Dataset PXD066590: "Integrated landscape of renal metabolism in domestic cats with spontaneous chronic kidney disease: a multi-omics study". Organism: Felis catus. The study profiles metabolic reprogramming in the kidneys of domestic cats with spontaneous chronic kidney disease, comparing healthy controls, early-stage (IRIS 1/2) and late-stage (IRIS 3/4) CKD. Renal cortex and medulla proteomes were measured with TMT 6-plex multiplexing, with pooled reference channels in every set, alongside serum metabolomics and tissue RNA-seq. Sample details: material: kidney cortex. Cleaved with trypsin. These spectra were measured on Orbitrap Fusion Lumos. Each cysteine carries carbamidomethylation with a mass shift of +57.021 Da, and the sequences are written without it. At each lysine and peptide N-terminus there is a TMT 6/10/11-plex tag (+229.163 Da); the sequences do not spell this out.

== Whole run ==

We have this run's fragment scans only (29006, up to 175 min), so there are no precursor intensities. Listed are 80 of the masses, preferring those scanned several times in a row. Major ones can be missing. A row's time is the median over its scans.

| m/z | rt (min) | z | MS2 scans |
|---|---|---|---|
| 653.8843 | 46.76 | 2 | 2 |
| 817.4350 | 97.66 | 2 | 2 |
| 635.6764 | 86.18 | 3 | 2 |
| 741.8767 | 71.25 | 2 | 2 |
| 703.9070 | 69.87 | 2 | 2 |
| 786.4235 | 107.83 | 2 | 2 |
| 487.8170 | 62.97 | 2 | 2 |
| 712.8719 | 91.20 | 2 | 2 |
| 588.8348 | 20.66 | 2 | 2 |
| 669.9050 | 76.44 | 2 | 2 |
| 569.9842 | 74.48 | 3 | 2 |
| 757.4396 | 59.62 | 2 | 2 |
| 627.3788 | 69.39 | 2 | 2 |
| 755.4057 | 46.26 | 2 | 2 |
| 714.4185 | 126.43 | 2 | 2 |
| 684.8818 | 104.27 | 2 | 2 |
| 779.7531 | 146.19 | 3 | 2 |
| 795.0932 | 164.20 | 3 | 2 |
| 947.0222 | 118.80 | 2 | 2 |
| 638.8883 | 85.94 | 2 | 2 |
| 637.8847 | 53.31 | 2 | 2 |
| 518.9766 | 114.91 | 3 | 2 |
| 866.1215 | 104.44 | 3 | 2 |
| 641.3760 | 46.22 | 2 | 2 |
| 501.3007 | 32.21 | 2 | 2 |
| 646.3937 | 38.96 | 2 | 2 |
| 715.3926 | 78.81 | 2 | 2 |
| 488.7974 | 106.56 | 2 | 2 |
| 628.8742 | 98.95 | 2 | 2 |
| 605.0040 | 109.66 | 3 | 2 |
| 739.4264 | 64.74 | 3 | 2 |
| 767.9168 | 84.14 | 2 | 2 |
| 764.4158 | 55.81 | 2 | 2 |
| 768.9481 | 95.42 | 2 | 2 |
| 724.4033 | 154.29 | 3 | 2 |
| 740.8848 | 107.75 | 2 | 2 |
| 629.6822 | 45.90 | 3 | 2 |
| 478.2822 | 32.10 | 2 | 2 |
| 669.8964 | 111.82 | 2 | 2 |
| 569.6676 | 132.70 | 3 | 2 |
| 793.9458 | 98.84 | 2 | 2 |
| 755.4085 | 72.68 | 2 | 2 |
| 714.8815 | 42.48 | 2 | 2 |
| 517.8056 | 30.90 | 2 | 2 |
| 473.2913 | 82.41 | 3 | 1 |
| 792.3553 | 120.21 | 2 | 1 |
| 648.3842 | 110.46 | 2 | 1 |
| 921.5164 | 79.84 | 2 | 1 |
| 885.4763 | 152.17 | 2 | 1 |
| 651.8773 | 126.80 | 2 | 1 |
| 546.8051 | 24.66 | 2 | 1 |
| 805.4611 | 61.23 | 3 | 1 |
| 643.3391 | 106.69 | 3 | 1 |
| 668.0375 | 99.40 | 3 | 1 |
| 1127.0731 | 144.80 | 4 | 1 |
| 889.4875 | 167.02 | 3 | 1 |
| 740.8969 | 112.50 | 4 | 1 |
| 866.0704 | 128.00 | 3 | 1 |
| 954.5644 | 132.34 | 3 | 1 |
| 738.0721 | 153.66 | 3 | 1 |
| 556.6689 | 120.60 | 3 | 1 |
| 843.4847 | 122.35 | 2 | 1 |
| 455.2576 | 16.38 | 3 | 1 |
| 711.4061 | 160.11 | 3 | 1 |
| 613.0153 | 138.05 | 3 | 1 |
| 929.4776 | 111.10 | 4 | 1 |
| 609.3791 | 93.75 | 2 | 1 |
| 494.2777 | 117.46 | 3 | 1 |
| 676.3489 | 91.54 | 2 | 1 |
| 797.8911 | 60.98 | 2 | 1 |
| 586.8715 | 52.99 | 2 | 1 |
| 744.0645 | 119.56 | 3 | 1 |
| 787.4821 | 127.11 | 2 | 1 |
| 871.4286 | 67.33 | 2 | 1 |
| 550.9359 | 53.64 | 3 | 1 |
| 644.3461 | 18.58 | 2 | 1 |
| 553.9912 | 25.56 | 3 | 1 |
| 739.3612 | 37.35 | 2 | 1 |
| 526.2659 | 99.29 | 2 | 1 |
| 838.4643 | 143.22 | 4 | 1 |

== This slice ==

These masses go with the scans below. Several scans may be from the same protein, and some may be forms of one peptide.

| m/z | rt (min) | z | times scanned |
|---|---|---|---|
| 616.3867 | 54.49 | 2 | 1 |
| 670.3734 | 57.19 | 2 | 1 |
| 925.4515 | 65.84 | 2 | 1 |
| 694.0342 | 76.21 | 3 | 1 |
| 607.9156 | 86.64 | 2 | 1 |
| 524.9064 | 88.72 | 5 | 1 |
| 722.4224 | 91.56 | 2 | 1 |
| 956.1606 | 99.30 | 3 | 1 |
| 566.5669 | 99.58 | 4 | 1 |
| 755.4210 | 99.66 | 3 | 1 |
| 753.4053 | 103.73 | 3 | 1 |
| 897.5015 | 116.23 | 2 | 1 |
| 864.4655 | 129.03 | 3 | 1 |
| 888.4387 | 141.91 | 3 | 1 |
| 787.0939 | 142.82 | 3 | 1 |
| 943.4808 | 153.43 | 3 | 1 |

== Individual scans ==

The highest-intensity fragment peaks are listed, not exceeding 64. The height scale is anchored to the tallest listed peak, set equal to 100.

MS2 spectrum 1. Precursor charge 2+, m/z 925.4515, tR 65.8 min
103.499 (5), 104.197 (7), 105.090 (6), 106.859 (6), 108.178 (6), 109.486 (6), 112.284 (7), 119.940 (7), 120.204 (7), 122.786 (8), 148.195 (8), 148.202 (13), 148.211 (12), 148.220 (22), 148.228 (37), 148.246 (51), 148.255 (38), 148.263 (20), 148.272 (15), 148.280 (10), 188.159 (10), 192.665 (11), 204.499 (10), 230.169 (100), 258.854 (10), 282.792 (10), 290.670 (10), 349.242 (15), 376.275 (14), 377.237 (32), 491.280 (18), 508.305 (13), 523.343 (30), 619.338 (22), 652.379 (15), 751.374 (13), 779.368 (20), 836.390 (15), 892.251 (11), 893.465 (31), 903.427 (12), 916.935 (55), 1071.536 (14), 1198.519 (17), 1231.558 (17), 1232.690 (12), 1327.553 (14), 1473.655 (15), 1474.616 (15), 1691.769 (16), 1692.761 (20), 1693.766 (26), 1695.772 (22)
Fragment matches: intact tag 230.169, a1 349.242, y1 376.275, b1 377.237, b2 491.280, y2 523.343, b3 619.338, y3 652.379, a4 751.374, b4 779.368, b5 836.390, parent-NH3^2+ 916.935, y7 1071.536, b8 1198.519, y8 1231.558, b9 1327.553, y10 1473.655, b10 1474.616
Assignment: FNQCGTCTEFK
Estimated confidence: 0.99
Close rivals: nothing close
From: cathepsin X (CTSZ, A0ABI7WAH0)

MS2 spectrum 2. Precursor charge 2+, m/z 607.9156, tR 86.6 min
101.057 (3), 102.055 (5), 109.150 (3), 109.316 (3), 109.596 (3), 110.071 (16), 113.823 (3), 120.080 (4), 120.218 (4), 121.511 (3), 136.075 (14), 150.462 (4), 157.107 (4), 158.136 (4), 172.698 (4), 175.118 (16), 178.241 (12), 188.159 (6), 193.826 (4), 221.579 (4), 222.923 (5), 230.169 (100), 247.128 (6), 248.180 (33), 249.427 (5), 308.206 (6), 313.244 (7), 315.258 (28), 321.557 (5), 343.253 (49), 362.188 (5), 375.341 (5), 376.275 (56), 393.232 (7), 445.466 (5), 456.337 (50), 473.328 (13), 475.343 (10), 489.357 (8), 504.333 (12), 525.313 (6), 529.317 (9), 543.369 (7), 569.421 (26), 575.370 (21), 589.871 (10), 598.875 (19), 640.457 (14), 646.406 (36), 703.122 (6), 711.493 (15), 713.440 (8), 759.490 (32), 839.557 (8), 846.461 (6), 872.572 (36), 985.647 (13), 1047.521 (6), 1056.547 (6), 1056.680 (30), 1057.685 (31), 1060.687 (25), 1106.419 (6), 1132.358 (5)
Fragment matches: intact tag 230.169, a1 315.258, b1 343.253, y1 376.275, b2 456.337, y2 504.333, b3 569.421, y3 575.370, b4 640.457, y4 646.406, b5 711.493, y5 759.490, b6 839.557, y6 872.572
Assignment: LLIAAQK
Estimated confidence: 0.99
Close rivals: nothing close
From: Erlin (ERLIN2, A0ABI7ZYQ8)

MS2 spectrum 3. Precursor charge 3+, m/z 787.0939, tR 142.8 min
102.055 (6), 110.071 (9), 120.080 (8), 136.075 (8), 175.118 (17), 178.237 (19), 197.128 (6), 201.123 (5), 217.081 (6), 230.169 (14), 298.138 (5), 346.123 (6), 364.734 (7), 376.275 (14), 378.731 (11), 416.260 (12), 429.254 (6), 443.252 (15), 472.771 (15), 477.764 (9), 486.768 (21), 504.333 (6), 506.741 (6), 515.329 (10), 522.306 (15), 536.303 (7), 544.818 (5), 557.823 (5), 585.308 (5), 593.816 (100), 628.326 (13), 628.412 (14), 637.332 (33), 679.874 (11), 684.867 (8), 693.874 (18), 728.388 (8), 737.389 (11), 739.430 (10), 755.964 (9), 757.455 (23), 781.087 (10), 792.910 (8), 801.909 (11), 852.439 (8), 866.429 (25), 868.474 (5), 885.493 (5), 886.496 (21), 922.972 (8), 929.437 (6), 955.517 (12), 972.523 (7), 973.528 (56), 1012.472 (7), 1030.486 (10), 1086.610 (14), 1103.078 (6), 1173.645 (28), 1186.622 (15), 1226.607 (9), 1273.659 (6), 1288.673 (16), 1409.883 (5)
Fragment matches: Imm-E 102.055, y1 175.118, SL internal 201.123, ES internal 217.081, intact tag 230.169, EES internal 346.123, b4^2+ 378.731, y3 416.260, b5^2+ 443.252, b6-H2O^2+ 477.764, b6^2+ 486.768, y4 515.329, b7^2+ 536.303, b8^2+ 593.816, b9-H2O^2+ 628.326, y5 628.412, b9^2+ 637.332, b10-H2O^2+ 684.867, b10^2+ 693.874, b11-H2O^2+ 728.388, b11^2+ 737.389, b4-NH3 739.430, y6 757.455, parent-H2O^3+ 781.087, b12-H2O^2+ 792.910, b12^2+ 801.909, b13^2+ 866.429, b5-NH3 868.474, b5 885.493, y7 886.496, b14^2+ 922.972, b6 972.523, y8 973.528, y9 1086.610, y10 1173.645, b8 1186.622, b9 1273.659, y11 1288.673
Assignment: RQLEESVDSLSEELVQLR
Estimated confidence: 0.99
Close rivals: nothing close
From: Kinesin-like protein (KIF5B, A0ABI7ZCH8)

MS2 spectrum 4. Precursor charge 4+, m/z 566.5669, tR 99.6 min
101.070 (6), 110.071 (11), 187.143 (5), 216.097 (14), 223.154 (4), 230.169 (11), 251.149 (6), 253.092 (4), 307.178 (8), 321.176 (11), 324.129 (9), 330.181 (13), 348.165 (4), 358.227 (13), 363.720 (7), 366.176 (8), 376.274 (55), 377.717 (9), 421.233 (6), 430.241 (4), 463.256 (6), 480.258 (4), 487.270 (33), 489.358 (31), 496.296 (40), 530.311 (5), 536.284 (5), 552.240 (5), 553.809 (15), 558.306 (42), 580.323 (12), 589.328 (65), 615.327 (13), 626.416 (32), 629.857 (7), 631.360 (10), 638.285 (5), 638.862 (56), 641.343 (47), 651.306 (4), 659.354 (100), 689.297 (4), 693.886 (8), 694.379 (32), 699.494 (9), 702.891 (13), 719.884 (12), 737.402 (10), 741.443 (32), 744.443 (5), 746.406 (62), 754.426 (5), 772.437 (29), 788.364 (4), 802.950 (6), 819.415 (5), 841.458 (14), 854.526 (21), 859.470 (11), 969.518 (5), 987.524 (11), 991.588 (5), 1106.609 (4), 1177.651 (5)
Fragment matches: Imm-Q 101.070, Imm-H 110.071, SQ internal 216.097, HL-CO internal 223.154, intact tag 230.169, HL internal 251.149, DH internal 253.092, ADH internal 324.129, b1 358.227, DHL internal 366.176, y1 376.274, b2 487.270, y2 489.358, y6^2+ 496.296, a3 530.311, y7^2+ 553.809, b3 558.306, y8-H2O^2+ 580.323, y8^2+ 589.328, y3 626.416, y9-H2O^2+ 629.857, a4 631.360, y9^2+ 638.862, b4-H2O 641.343, b4 659.354, y10-H2O^2+ 693.886, y10-NH3^2+ 694.379, y10^2+ 702.891, y11-H2O^2+ 737.402, y4 741.443, a5 744.443, y11^2+ 746.406, b5-H2O 754.426, b5 772.437, y12^2+ 802.950, b13^2+ 819.415, b6-H2O 841.458, y5 854.526, b6 859.470, b7-H2O 969.518, b7 987.524, y6 991.588, y7 1106.609, y8 1177.651
Assignment: QEATLSQVADHLDHIK
Estimated confidence: 0.99
Close rivals: nothing close
From: Dipeptidase (DPEP1, A0ABI7VQ74)

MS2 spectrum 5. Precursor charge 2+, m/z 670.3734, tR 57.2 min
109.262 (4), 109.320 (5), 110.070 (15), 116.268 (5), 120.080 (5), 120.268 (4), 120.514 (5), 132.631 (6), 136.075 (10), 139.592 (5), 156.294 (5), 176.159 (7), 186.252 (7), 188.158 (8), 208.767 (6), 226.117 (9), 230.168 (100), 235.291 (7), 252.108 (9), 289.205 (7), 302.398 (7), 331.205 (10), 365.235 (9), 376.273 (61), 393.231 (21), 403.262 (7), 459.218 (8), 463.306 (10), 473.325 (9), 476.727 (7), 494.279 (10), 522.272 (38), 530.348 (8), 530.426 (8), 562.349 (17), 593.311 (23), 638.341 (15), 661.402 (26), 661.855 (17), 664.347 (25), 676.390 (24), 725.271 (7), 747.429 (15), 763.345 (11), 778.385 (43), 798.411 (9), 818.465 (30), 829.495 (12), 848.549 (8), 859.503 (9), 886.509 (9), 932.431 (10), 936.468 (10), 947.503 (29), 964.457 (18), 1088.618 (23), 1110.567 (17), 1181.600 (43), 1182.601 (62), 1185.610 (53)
Fragment matches: Imm-Y 136.075, intact tag 230.168, a1 365.235, y1 376.273, b1 393.231, a2 494.279, b2 522.272, y2 562.349, b3 593.311, parent-NH3^2+ 661.855, b4 664.347, y3 676.390, y4 747.429, b5 778.385, y5 818.465, a6 936.468, y6 947.503, b6 964.457
Assignment: YEAANWK
Estimated confidence: 0.99
Close rivals: nothing close
From: Proteasome subunit alpha type (PSMA6, A0ABI7X188)

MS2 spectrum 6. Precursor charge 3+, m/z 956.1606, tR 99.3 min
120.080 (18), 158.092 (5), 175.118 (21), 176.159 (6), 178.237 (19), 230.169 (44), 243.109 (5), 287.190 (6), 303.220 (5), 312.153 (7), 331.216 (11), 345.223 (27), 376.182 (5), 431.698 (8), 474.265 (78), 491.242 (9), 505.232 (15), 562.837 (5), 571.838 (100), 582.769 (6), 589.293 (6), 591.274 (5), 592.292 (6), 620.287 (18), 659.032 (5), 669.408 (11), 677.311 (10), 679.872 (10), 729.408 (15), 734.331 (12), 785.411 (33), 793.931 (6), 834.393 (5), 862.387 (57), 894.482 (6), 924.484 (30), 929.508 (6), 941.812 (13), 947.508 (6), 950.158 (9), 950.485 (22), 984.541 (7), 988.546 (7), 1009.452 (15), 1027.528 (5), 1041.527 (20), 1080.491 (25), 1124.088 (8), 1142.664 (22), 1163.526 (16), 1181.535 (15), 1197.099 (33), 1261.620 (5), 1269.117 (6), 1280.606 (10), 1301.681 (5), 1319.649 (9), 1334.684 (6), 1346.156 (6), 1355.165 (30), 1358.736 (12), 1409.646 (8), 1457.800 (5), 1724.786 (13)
Fragment matches: Imm-F 120.080, y1-NH3 158.092, y1 175.118, intact tag 230.169, GGQ internal 243.109, a1 303.220, PVD internal 312.153, b1 331.216, y3 345.223, y4 474.265, b2 491.242, y8-H2O^2+ 562.837, y8^2+ 571.838, y5 589.293, a3 592.292, b3 620.287, DKPV internal 669.408, b4 677.311, y10^2+ 679.872, y11^2+ 729.408, b5 734.331, y7 785.411, y12^2+ 793.931, a6 834.393, b6 862.387, y15^2+ 929.508, parent-H2O^3+ 950.158, parent-NH3^3+ 950.485, b7 1009.452, b15^2+ 1041.527, b8 1080.491, y19^2+ 1124.088, y8 1142.664, b9-H2O 1163.526, b9 1181.535, b18^2+ 1197.099, b19^2+ 1261.620, b10 1280.606, y10 1358.736, b11 1409.646, y11 1457.800, b14 1724.786
Assignment: TCEGGQFATVEVTDKPVDEGLR
Estimated confidence: 0.99
Close rivals: nothing close
From: Heme-binding protein 1 (HEBP1, A0ABI7ZAY5)

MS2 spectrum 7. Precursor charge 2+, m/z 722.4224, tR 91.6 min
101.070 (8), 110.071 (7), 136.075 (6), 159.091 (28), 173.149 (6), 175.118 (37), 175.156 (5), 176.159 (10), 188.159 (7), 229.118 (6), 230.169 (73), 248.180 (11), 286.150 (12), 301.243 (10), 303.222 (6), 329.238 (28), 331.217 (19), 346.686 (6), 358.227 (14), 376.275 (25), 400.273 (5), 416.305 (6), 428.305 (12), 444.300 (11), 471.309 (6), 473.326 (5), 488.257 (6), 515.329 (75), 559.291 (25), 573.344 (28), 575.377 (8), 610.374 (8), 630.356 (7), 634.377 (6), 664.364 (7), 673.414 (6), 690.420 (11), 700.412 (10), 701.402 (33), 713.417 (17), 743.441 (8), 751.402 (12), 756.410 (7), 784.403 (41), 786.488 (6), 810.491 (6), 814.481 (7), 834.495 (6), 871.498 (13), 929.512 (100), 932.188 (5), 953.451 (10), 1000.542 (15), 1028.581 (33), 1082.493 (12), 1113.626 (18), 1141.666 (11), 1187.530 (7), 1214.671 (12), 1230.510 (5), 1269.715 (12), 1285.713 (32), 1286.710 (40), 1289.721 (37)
Fragment matches: Imm-Q 101.070, y1 175.118, ID internal 229.118, intact tag 230.169, y2-NH3 286.150, a1 303.222, b1 331.217, a2 416.305, b2 444.300, y4 515.329, b3 573.344, y5 630.356, b4 701.402, parent-H2O^2+ 713.417, y6 743.441, a5 786.488, b5 814.481, y7 871.498, b6 929.512, y8 1000.542, b7 1028.581, y9 1113.626, b8 1141.666, b9 1269.715
Assignment: TLEQIDVIQR
Estimated confidence: 0.99
Close rivals: nothing close
From: Dipeptidase (DPEP1, A0ABI7VQ74)

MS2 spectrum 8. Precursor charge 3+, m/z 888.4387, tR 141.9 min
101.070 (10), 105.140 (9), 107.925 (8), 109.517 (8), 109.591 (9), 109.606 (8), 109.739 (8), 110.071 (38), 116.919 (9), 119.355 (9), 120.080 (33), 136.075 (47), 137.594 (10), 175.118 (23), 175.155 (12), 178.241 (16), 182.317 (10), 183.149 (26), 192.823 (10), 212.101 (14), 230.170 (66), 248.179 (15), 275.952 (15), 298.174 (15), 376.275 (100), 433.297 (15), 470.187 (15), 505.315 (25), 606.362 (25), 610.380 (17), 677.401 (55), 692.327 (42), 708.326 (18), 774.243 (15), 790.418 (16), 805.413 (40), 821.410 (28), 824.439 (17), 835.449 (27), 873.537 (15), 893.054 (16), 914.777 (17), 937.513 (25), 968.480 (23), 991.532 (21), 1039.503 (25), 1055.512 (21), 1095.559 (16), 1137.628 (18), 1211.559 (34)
Fragment matches: Imm-Y 136.075, intact tag 230.170, PIS internal 298.174, y1 376.275, y2 505.315, y3 606.362, y4 677.401, b4 692.327, b5 805.413, y5 824.439, y6 937.513, b6 968.480, b7 1039.503, b9 1211.559
Assignment: MMAEIYAN[Deamidated]GPISCGIM[Oxidation]ATEK selected as M+1
Estimated confidence: 0.90
Close rivals: nothing close
From: cathepsin X (CTSZ, A0ABI7WAH0)

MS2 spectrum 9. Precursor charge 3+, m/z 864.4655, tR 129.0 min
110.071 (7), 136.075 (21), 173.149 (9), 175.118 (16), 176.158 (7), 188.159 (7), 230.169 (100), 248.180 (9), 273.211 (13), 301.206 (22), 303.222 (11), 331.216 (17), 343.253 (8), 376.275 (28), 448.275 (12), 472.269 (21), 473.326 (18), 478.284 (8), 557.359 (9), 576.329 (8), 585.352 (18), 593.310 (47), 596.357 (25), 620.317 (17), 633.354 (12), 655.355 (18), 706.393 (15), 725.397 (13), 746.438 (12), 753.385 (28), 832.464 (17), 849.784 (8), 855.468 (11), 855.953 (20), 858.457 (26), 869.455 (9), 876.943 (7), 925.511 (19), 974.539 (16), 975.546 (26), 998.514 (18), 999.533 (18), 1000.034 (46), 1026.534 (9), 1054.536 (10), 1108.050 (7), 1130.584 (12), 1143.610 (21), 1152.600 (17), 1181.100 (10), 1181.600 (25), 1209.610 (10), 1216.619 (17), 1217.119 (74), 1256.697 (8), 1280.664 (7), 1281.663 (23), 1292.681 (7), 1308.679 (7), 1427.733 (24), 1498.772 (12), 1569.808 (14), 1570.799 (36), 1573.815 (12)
Fragment matches: none made
Assignment: no peptide assigned

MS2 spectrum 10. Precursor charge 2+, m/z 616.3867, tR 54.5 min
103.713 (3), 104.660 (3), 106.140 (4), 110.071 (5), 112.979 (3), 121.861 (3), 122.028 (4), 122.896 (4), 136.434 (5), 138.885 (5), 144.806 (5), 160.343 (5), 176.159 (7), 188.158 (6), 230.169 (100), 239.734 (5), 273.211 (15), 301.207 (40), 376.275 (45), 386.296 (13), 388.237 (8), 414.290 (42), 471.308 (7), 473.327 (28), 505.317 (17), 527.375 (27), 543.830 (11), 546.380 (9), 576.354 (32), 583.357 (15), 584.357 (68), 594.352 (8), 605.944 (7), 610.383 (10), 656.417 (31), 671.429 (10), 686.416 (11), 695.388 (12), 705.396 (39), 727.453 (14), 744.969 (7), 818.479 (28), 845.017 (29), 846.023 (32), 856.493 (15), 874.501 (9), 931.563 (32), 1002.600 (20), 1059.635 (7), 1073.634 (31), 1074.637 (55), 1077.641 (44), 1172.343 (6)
Fragment matches: intact tag 230.169, a1 273.211, b1 301.207, y1 376.275, a2 386.296, b2 414.290, y2 505.317, b3 527.375, y3 576.354, b4 656.417, y4 705.396, b5 727.453, y5 818.479, b6 856.493, y6 931.563
Assignment: ALIEAEK
Estimated confidence: 0.99
Close rivals: nothing close
From: Erlin (ERLIN2, A0ABI7ZYQ8)

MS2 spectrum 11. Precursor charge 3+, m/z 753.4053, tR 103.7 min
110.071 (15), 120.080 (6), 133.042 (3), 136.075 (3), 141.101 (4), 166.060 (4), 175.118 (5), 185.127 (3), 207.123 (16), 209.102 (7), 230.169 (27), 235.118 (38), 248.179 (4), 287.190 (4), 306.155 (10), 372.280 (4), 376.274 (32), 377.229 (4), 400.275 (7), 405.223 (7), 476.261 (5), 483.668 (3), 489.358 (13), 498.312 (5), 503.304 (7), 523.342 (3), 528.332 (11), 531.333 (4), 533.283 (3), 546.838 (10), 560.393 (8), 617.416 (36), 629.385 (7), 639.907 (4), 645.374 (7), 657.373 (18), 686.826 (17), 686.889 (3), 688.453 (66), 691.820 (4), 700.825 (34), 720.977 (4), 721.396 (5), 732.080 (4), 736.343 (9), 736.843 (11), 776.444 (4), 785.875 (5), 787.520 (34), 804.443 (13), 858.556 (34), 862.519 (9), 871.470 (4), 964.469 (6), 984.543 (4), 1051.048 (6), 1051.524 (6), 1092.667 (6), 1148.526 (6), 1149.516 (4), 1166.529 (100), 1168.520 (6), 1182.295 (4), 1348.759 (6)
Fragment matches: Imm-H 110.071, Imm-F 120.080, Imm-C(cam) 133.042, AL internal 185.127, PH-CO internal 207.123, HA internal 209.102, intact tag 230.169, PH internal 235.118, b1 287.190, PHA internal 306.155, a2 372.280, y1 376.274, b2 400.275, PHAV internal 405.223, PHAVA internal 476.261, y2 489.358, y8^2+ 498.312, b3 528.332, PHAVAG internal 533.283, y9^2+ 546.838, y3 560.393, y4 617.416, b4 657.373, y5 688.453, b10-H2O^2+ 691.820, b10^2+ 700.825, b11^2+ 736.343, b11^2+ 13C 736.843, a5 776.444, b12^2+ 785.875, y6 787.520, b5 804.443, y7 858.556, b6 964.469, y9 1092.667, b8-H2O 1148.526, b8 1166.529
Assignment: GLQEFCSDPHAVAGALK
Estimated confidence: 0.99
Close rivals: nothing close
From: SH3 domain binding protein 1 (SH3BP1, A0ABI8A0Z6)

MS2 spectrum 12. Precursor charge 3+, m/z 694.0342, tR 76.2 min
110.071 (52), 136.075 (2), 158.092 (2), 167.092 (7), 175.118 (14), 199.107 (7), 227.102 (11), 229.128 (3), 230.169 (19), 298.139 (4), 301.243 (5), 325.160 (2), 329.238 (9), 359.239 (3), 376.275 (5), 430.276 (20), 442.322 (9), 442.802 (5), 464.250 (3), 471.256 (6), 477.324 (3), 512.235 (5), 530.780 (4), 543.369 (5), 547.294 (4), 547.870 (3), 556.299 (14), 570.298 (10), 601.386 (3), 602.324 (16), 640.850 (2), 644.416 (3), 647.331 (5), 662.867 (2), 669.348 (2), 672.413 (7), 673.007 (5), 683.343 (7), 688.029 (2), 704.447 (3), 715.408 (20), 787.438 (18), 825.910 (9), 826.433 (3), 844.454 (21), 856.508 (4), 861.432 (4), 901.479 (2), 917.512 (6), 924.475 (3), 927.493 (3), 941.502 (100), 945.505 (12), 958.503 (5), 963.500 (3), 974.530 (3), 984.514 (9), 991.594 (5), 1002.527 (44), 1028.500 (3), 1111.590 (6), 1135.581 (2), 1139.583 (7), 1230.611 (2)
Fragment matches: Imm-H 110.071, y1-NH3 158.092, y1 175.118, PE-CO internal 199.107, PE internal 227.102, y2-NH3 229.128, intact tag 230.169, a1 301.243, b1 329.238, y3 359.239, y4 430.276, b2 442.322, y9^2+ 471.256, PEIGD internal 512.235, y10-H2O^2+ 530.780, b3 543.369, b9^2+ 570.298, y6 602.324, a4 644.416, y13^2+ 647.331, b4 672.413, b11^2+ 683.343, parent-H2O^3+ 688.029, y7 715.408, b5 787.438, b14^2+ 825.910, y8-H2O 826.433, b6 844.454, b15^2+ 861.432, a7 917.512, y9-NH3 924.475, b7-H2O 927.493, y9 941.502, b7 945.505, a8 974.530, b8-H2O 984.514, b8 1002.527, a9 1111.590, y11 1135.581, b9 1139.583
Assignment: VLTEDGTGHPEIGDAIAR
Estimated confidence: 0.99
Close rivals: nothing close
From: Farnesyl pyrophosphate synthase (FDPS, A0ABI7WY04)

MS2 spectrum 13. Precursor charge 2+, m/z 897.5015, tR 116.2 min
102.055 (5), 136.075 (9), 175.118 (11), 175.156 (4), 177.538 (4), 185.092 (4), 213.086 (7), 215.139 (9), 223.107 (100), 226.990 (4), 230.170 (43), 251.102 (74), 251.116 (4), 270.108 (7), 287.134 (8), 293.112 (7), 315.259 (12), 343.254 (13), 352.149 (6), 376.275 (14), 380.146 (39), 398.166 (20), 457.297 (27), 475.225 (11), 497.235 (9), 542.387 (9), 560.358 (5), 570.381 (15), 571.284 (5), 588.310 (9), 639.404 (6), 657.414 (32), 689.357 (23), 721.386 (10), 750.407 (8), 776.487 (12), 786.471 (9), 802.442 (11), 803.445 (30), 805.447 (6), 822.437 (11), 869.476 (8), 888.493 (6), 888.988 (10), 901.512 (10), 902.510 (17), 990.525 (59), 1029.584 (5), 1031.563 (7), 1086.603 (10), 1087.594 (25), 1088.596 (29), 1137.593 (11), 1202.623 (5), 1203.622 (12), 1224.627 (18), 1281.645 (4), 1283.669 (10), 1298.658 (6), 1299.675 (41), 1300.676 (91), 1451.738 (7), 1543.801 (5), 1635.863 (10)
Fragment matches: intact tag 230.170, a1 315.259, b1 343.254, y1 376.275, b2 457.297, a3 542.387, b3 570.381, b4-H2O 639.404, b4 657.414, y4 721.386, b5-H2O 786.471, y5 822.437, parent-H2O^2+ 888.493, parent-NH3^2+ 888.988, y7 990.525, y8 1137.593, y9 1224.627
Assignment: LNISFPATGCQK
Estimated confidence: 0.99
Close rivals: nothing close
From: Small ribosomal subunit protein eS6 (RPS6, A0ABI7YLR6)

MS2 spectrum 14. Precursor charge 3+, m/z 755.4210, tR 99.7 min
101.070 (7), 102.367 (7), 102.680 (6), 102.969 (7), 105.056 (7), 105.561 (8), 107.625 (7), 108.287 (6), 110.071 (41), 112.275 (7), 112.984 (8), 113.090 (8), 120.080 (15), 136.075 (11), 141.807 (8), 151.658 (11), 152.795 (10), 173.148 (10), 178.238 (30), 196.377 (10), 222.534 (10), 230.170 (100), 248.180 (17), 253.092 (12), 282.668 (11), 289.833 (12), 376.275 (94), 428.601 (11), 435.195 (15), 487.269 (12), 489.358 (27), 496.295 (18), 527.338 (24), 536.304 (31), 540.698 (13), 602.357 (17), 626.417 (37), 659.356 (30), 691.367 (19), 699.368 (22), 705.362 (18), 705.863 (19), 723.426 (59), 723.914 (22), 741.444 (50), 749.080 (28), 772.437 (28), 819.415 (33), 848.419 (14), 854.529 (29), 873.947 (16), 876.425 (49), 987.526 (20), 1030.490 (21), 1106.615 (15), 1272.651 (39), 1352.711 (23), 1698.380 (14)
Fragment matches: Imm-Q 101.070, Imm-H 110.071, intact tag 230.170, DH internal 253.092, y1 376.275, b2 487.269, y2 489.358, y6^2+ 496.295, y3 626.417, b4 659.356, b11^2+ 705.362, b11^2+ 13C 705.863, y4-H2O 723.426, y4 741.444, parent-H2O^3+ 749.080, b5 772.437, b13^2+ 819.415, y5 854.529, b7 987.526, y7 1106.615, b10 1272.651
Assignment: QEATLSQVADHLDHIK selected as M+1
Estimated confidence: 0.99
Close rivals: nothing close
From: Dipeptidase (DPEP1, A0ABI7VQ74)

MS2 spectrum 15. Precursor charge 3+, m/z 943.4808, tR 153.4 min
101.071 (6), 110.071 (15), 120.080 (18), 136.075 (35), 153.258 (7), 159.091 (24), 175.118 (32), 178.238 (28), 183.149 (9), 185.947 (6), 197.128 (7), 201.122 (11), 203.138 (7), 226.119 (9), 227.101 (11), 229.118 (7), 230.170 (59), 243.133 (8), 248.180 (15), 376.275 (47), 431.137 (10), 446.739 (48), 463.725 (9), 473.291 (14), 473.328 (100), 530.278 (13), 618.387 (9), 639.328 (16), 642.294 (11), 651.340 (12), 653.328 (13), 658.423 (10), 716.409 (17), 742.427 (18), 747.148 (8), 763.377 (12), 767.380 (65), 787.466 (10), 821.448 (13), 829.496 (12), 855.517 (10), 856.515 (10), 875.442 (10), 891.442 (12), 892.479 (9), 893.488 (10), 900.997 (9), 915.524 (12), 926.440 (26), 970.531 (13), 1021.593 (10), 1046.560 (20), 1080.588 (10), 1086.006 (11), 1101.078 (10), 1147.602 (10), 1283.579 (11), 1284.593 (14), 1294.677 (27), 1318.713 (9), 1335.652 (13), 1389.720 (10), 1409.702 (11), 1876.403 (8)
Fragment matches: Imm-Q 101.071, Imm-F 120.080, Imm-Y 136.075, y1 175.118, intact tag 230.170, b5^2+ 446.739, y11-NH3^2+ 639.328, b9^2+ 653.328, y6 658.423, b11^2+ 767.380, y7 787.466, b5-NH3 875.442, b13^2+ 891.442, b5 892.479, b5 13C 893.488, y8 915.524, y9 1046.560, y10 1147.602, y11 1294.677, y12 1409.702
Assignment: VYREDVGPCLDFTMQELSALVR selected as M+1
Estimated confidence: 0.90
Close rivals: nothing close
From: GDP/GTP exchange factor Sec2 N-terminal domain-containing protein (RAB3IL1, A0ABI7ZVQ7)

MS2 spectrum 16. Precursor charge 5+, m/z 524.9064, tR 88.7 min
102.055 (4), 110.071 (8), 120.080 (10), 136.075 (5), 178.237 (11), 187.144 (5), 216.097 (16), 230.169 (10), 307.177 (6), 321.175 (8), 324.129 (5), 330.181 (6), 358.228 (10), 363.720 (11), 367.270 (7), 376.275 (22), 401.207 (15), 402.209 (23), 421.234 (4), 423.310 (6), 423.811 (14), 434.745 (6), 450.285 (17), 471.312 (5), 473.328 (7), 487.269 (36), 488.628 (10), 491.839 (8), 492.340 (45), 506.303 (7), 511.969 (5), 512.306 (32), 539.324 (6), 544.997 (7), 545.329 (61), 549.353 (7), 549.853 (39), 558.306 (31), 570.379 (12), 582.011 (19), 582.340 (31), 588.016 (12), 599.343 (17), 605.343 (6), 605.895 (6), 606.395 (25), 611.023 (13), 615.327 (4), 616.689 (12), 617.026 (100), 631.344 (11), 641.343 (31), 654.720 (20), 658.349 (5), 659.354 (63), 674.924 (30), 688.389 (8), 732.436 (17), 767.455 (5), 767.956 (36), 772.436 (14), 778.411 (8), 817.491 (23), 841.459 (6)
Compared with scan 4, this peptide measures about 357.26 Da heavier. Recurring here: that scan's b1, b2, b3, b4, b5 and y1. Shifted by that mass, divided by the ion's charge: that scan's y6^2+ to 674.924 (y7^2+ here), y7^2+ to 732.436 (y8^2+ here), y8^2+ to 767.956 (y9^2+ here), y9^2+ to 817.491 (y10^2+ here).
Fragment matches: Imm-E 102.055, Imm-H 110.071, SQ internal 216.097, intact tag 230.169, ADH internal 324.129, b1 358.228, y2^2+ 367.270, y1 376.275, y3^2+ 423.811, y7^3+ 450.285, b2 487.269, y8^3+ 488.628, y4^2+ 492.340, y9^3+ 512.306, y10^3+ 545.329, y5^2+ 549.853, b3 558.306, y11^3+ 588.016, y6^2+ 606.395, y12^3+ 617.026, b4-H2O 641.343, y13^3+ 654.720, b4 659.354, y7^2+ 674.924, y8^2+ 732.436, y9^2+ 767.956, b5 772.436, y10^2+ 817.491, b6-H2O 841.459
Assignment: QEATLSQVADHLDHIKK
Estimated confidence: 0.99
Close rivals: nothing close
From: Dipeptidase (DPEP1, A0ABI7VQ74)

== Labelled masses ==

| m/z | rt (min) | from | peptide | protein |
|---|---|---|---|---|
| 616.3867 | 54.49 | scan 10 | ALIEAEK | ERLIN2 |
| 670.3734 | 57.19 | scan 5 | YEAANWK | PSMA6 |
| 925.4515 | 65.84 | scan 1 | FNQCGTCTEFK | CTSZ |
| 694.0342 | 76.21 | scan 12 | VLTEDGTGHPEIGDAIAR | FDPS |
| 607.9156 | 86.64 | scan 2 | LLIAAQK | ERLIN2 |
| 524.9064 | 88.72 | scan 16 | QEATLSQVADHLDHIKK | DPEP1 |
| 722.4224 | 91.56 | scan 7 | TLEQIDVIQR | DPEP1 |
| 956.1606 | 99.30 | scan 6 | TCEGGQFATVEVTDKPVDEGLR | HEBP1 |
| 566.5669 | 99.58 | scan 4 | QEATLSQVADHLDHIK | DPEP1 |
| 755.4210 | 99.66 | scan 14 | QEATLSQVADHLDHIK selected as M+1 | DPEP1 |
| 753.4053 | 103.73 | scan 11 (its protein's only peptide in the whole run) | GLQEFCSDPHAVAGALK | SH3BP1 (rests on one peptide) |
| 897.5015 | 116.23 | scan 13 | LNISFPATGCQK | RPS6 |
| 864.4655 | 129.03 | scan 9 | unknown | - |
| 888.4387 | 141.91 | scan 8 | MMAEIYAN[Deamidated]GPISCGIM[Oxidation]ATEK selected as M+1 | CTSZ |
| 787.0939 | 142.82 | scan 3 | RQLEESVDSLSEELVQLR | KIF5B |
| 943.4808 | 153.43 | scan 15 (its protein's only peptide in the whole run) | VYREDVGPCLDFTMQELSALVR selected as M+1 | RAB3IL1 (rests on one peptide) |

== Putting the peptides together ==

- Scans 1 and 8: 2 peptides of cathepsin X (CTSZ, A0ABI7WAH0). These scans cover residues 222-232 and 257-276 of its 358 residues.
- Scans 2 and 10: 2 peptides of Erlin (ERLIN2, A0ABI7ZYQ8). These scans cover residues 199-205 and 220-226 of its 343 residues.
- Scans 4, 7, 14 and 16: 3 peptides of Dipeptidase (DPEP1, A0ABI7VQ74). These scans cover residues 153-162 and 331-347 of its 465 residues.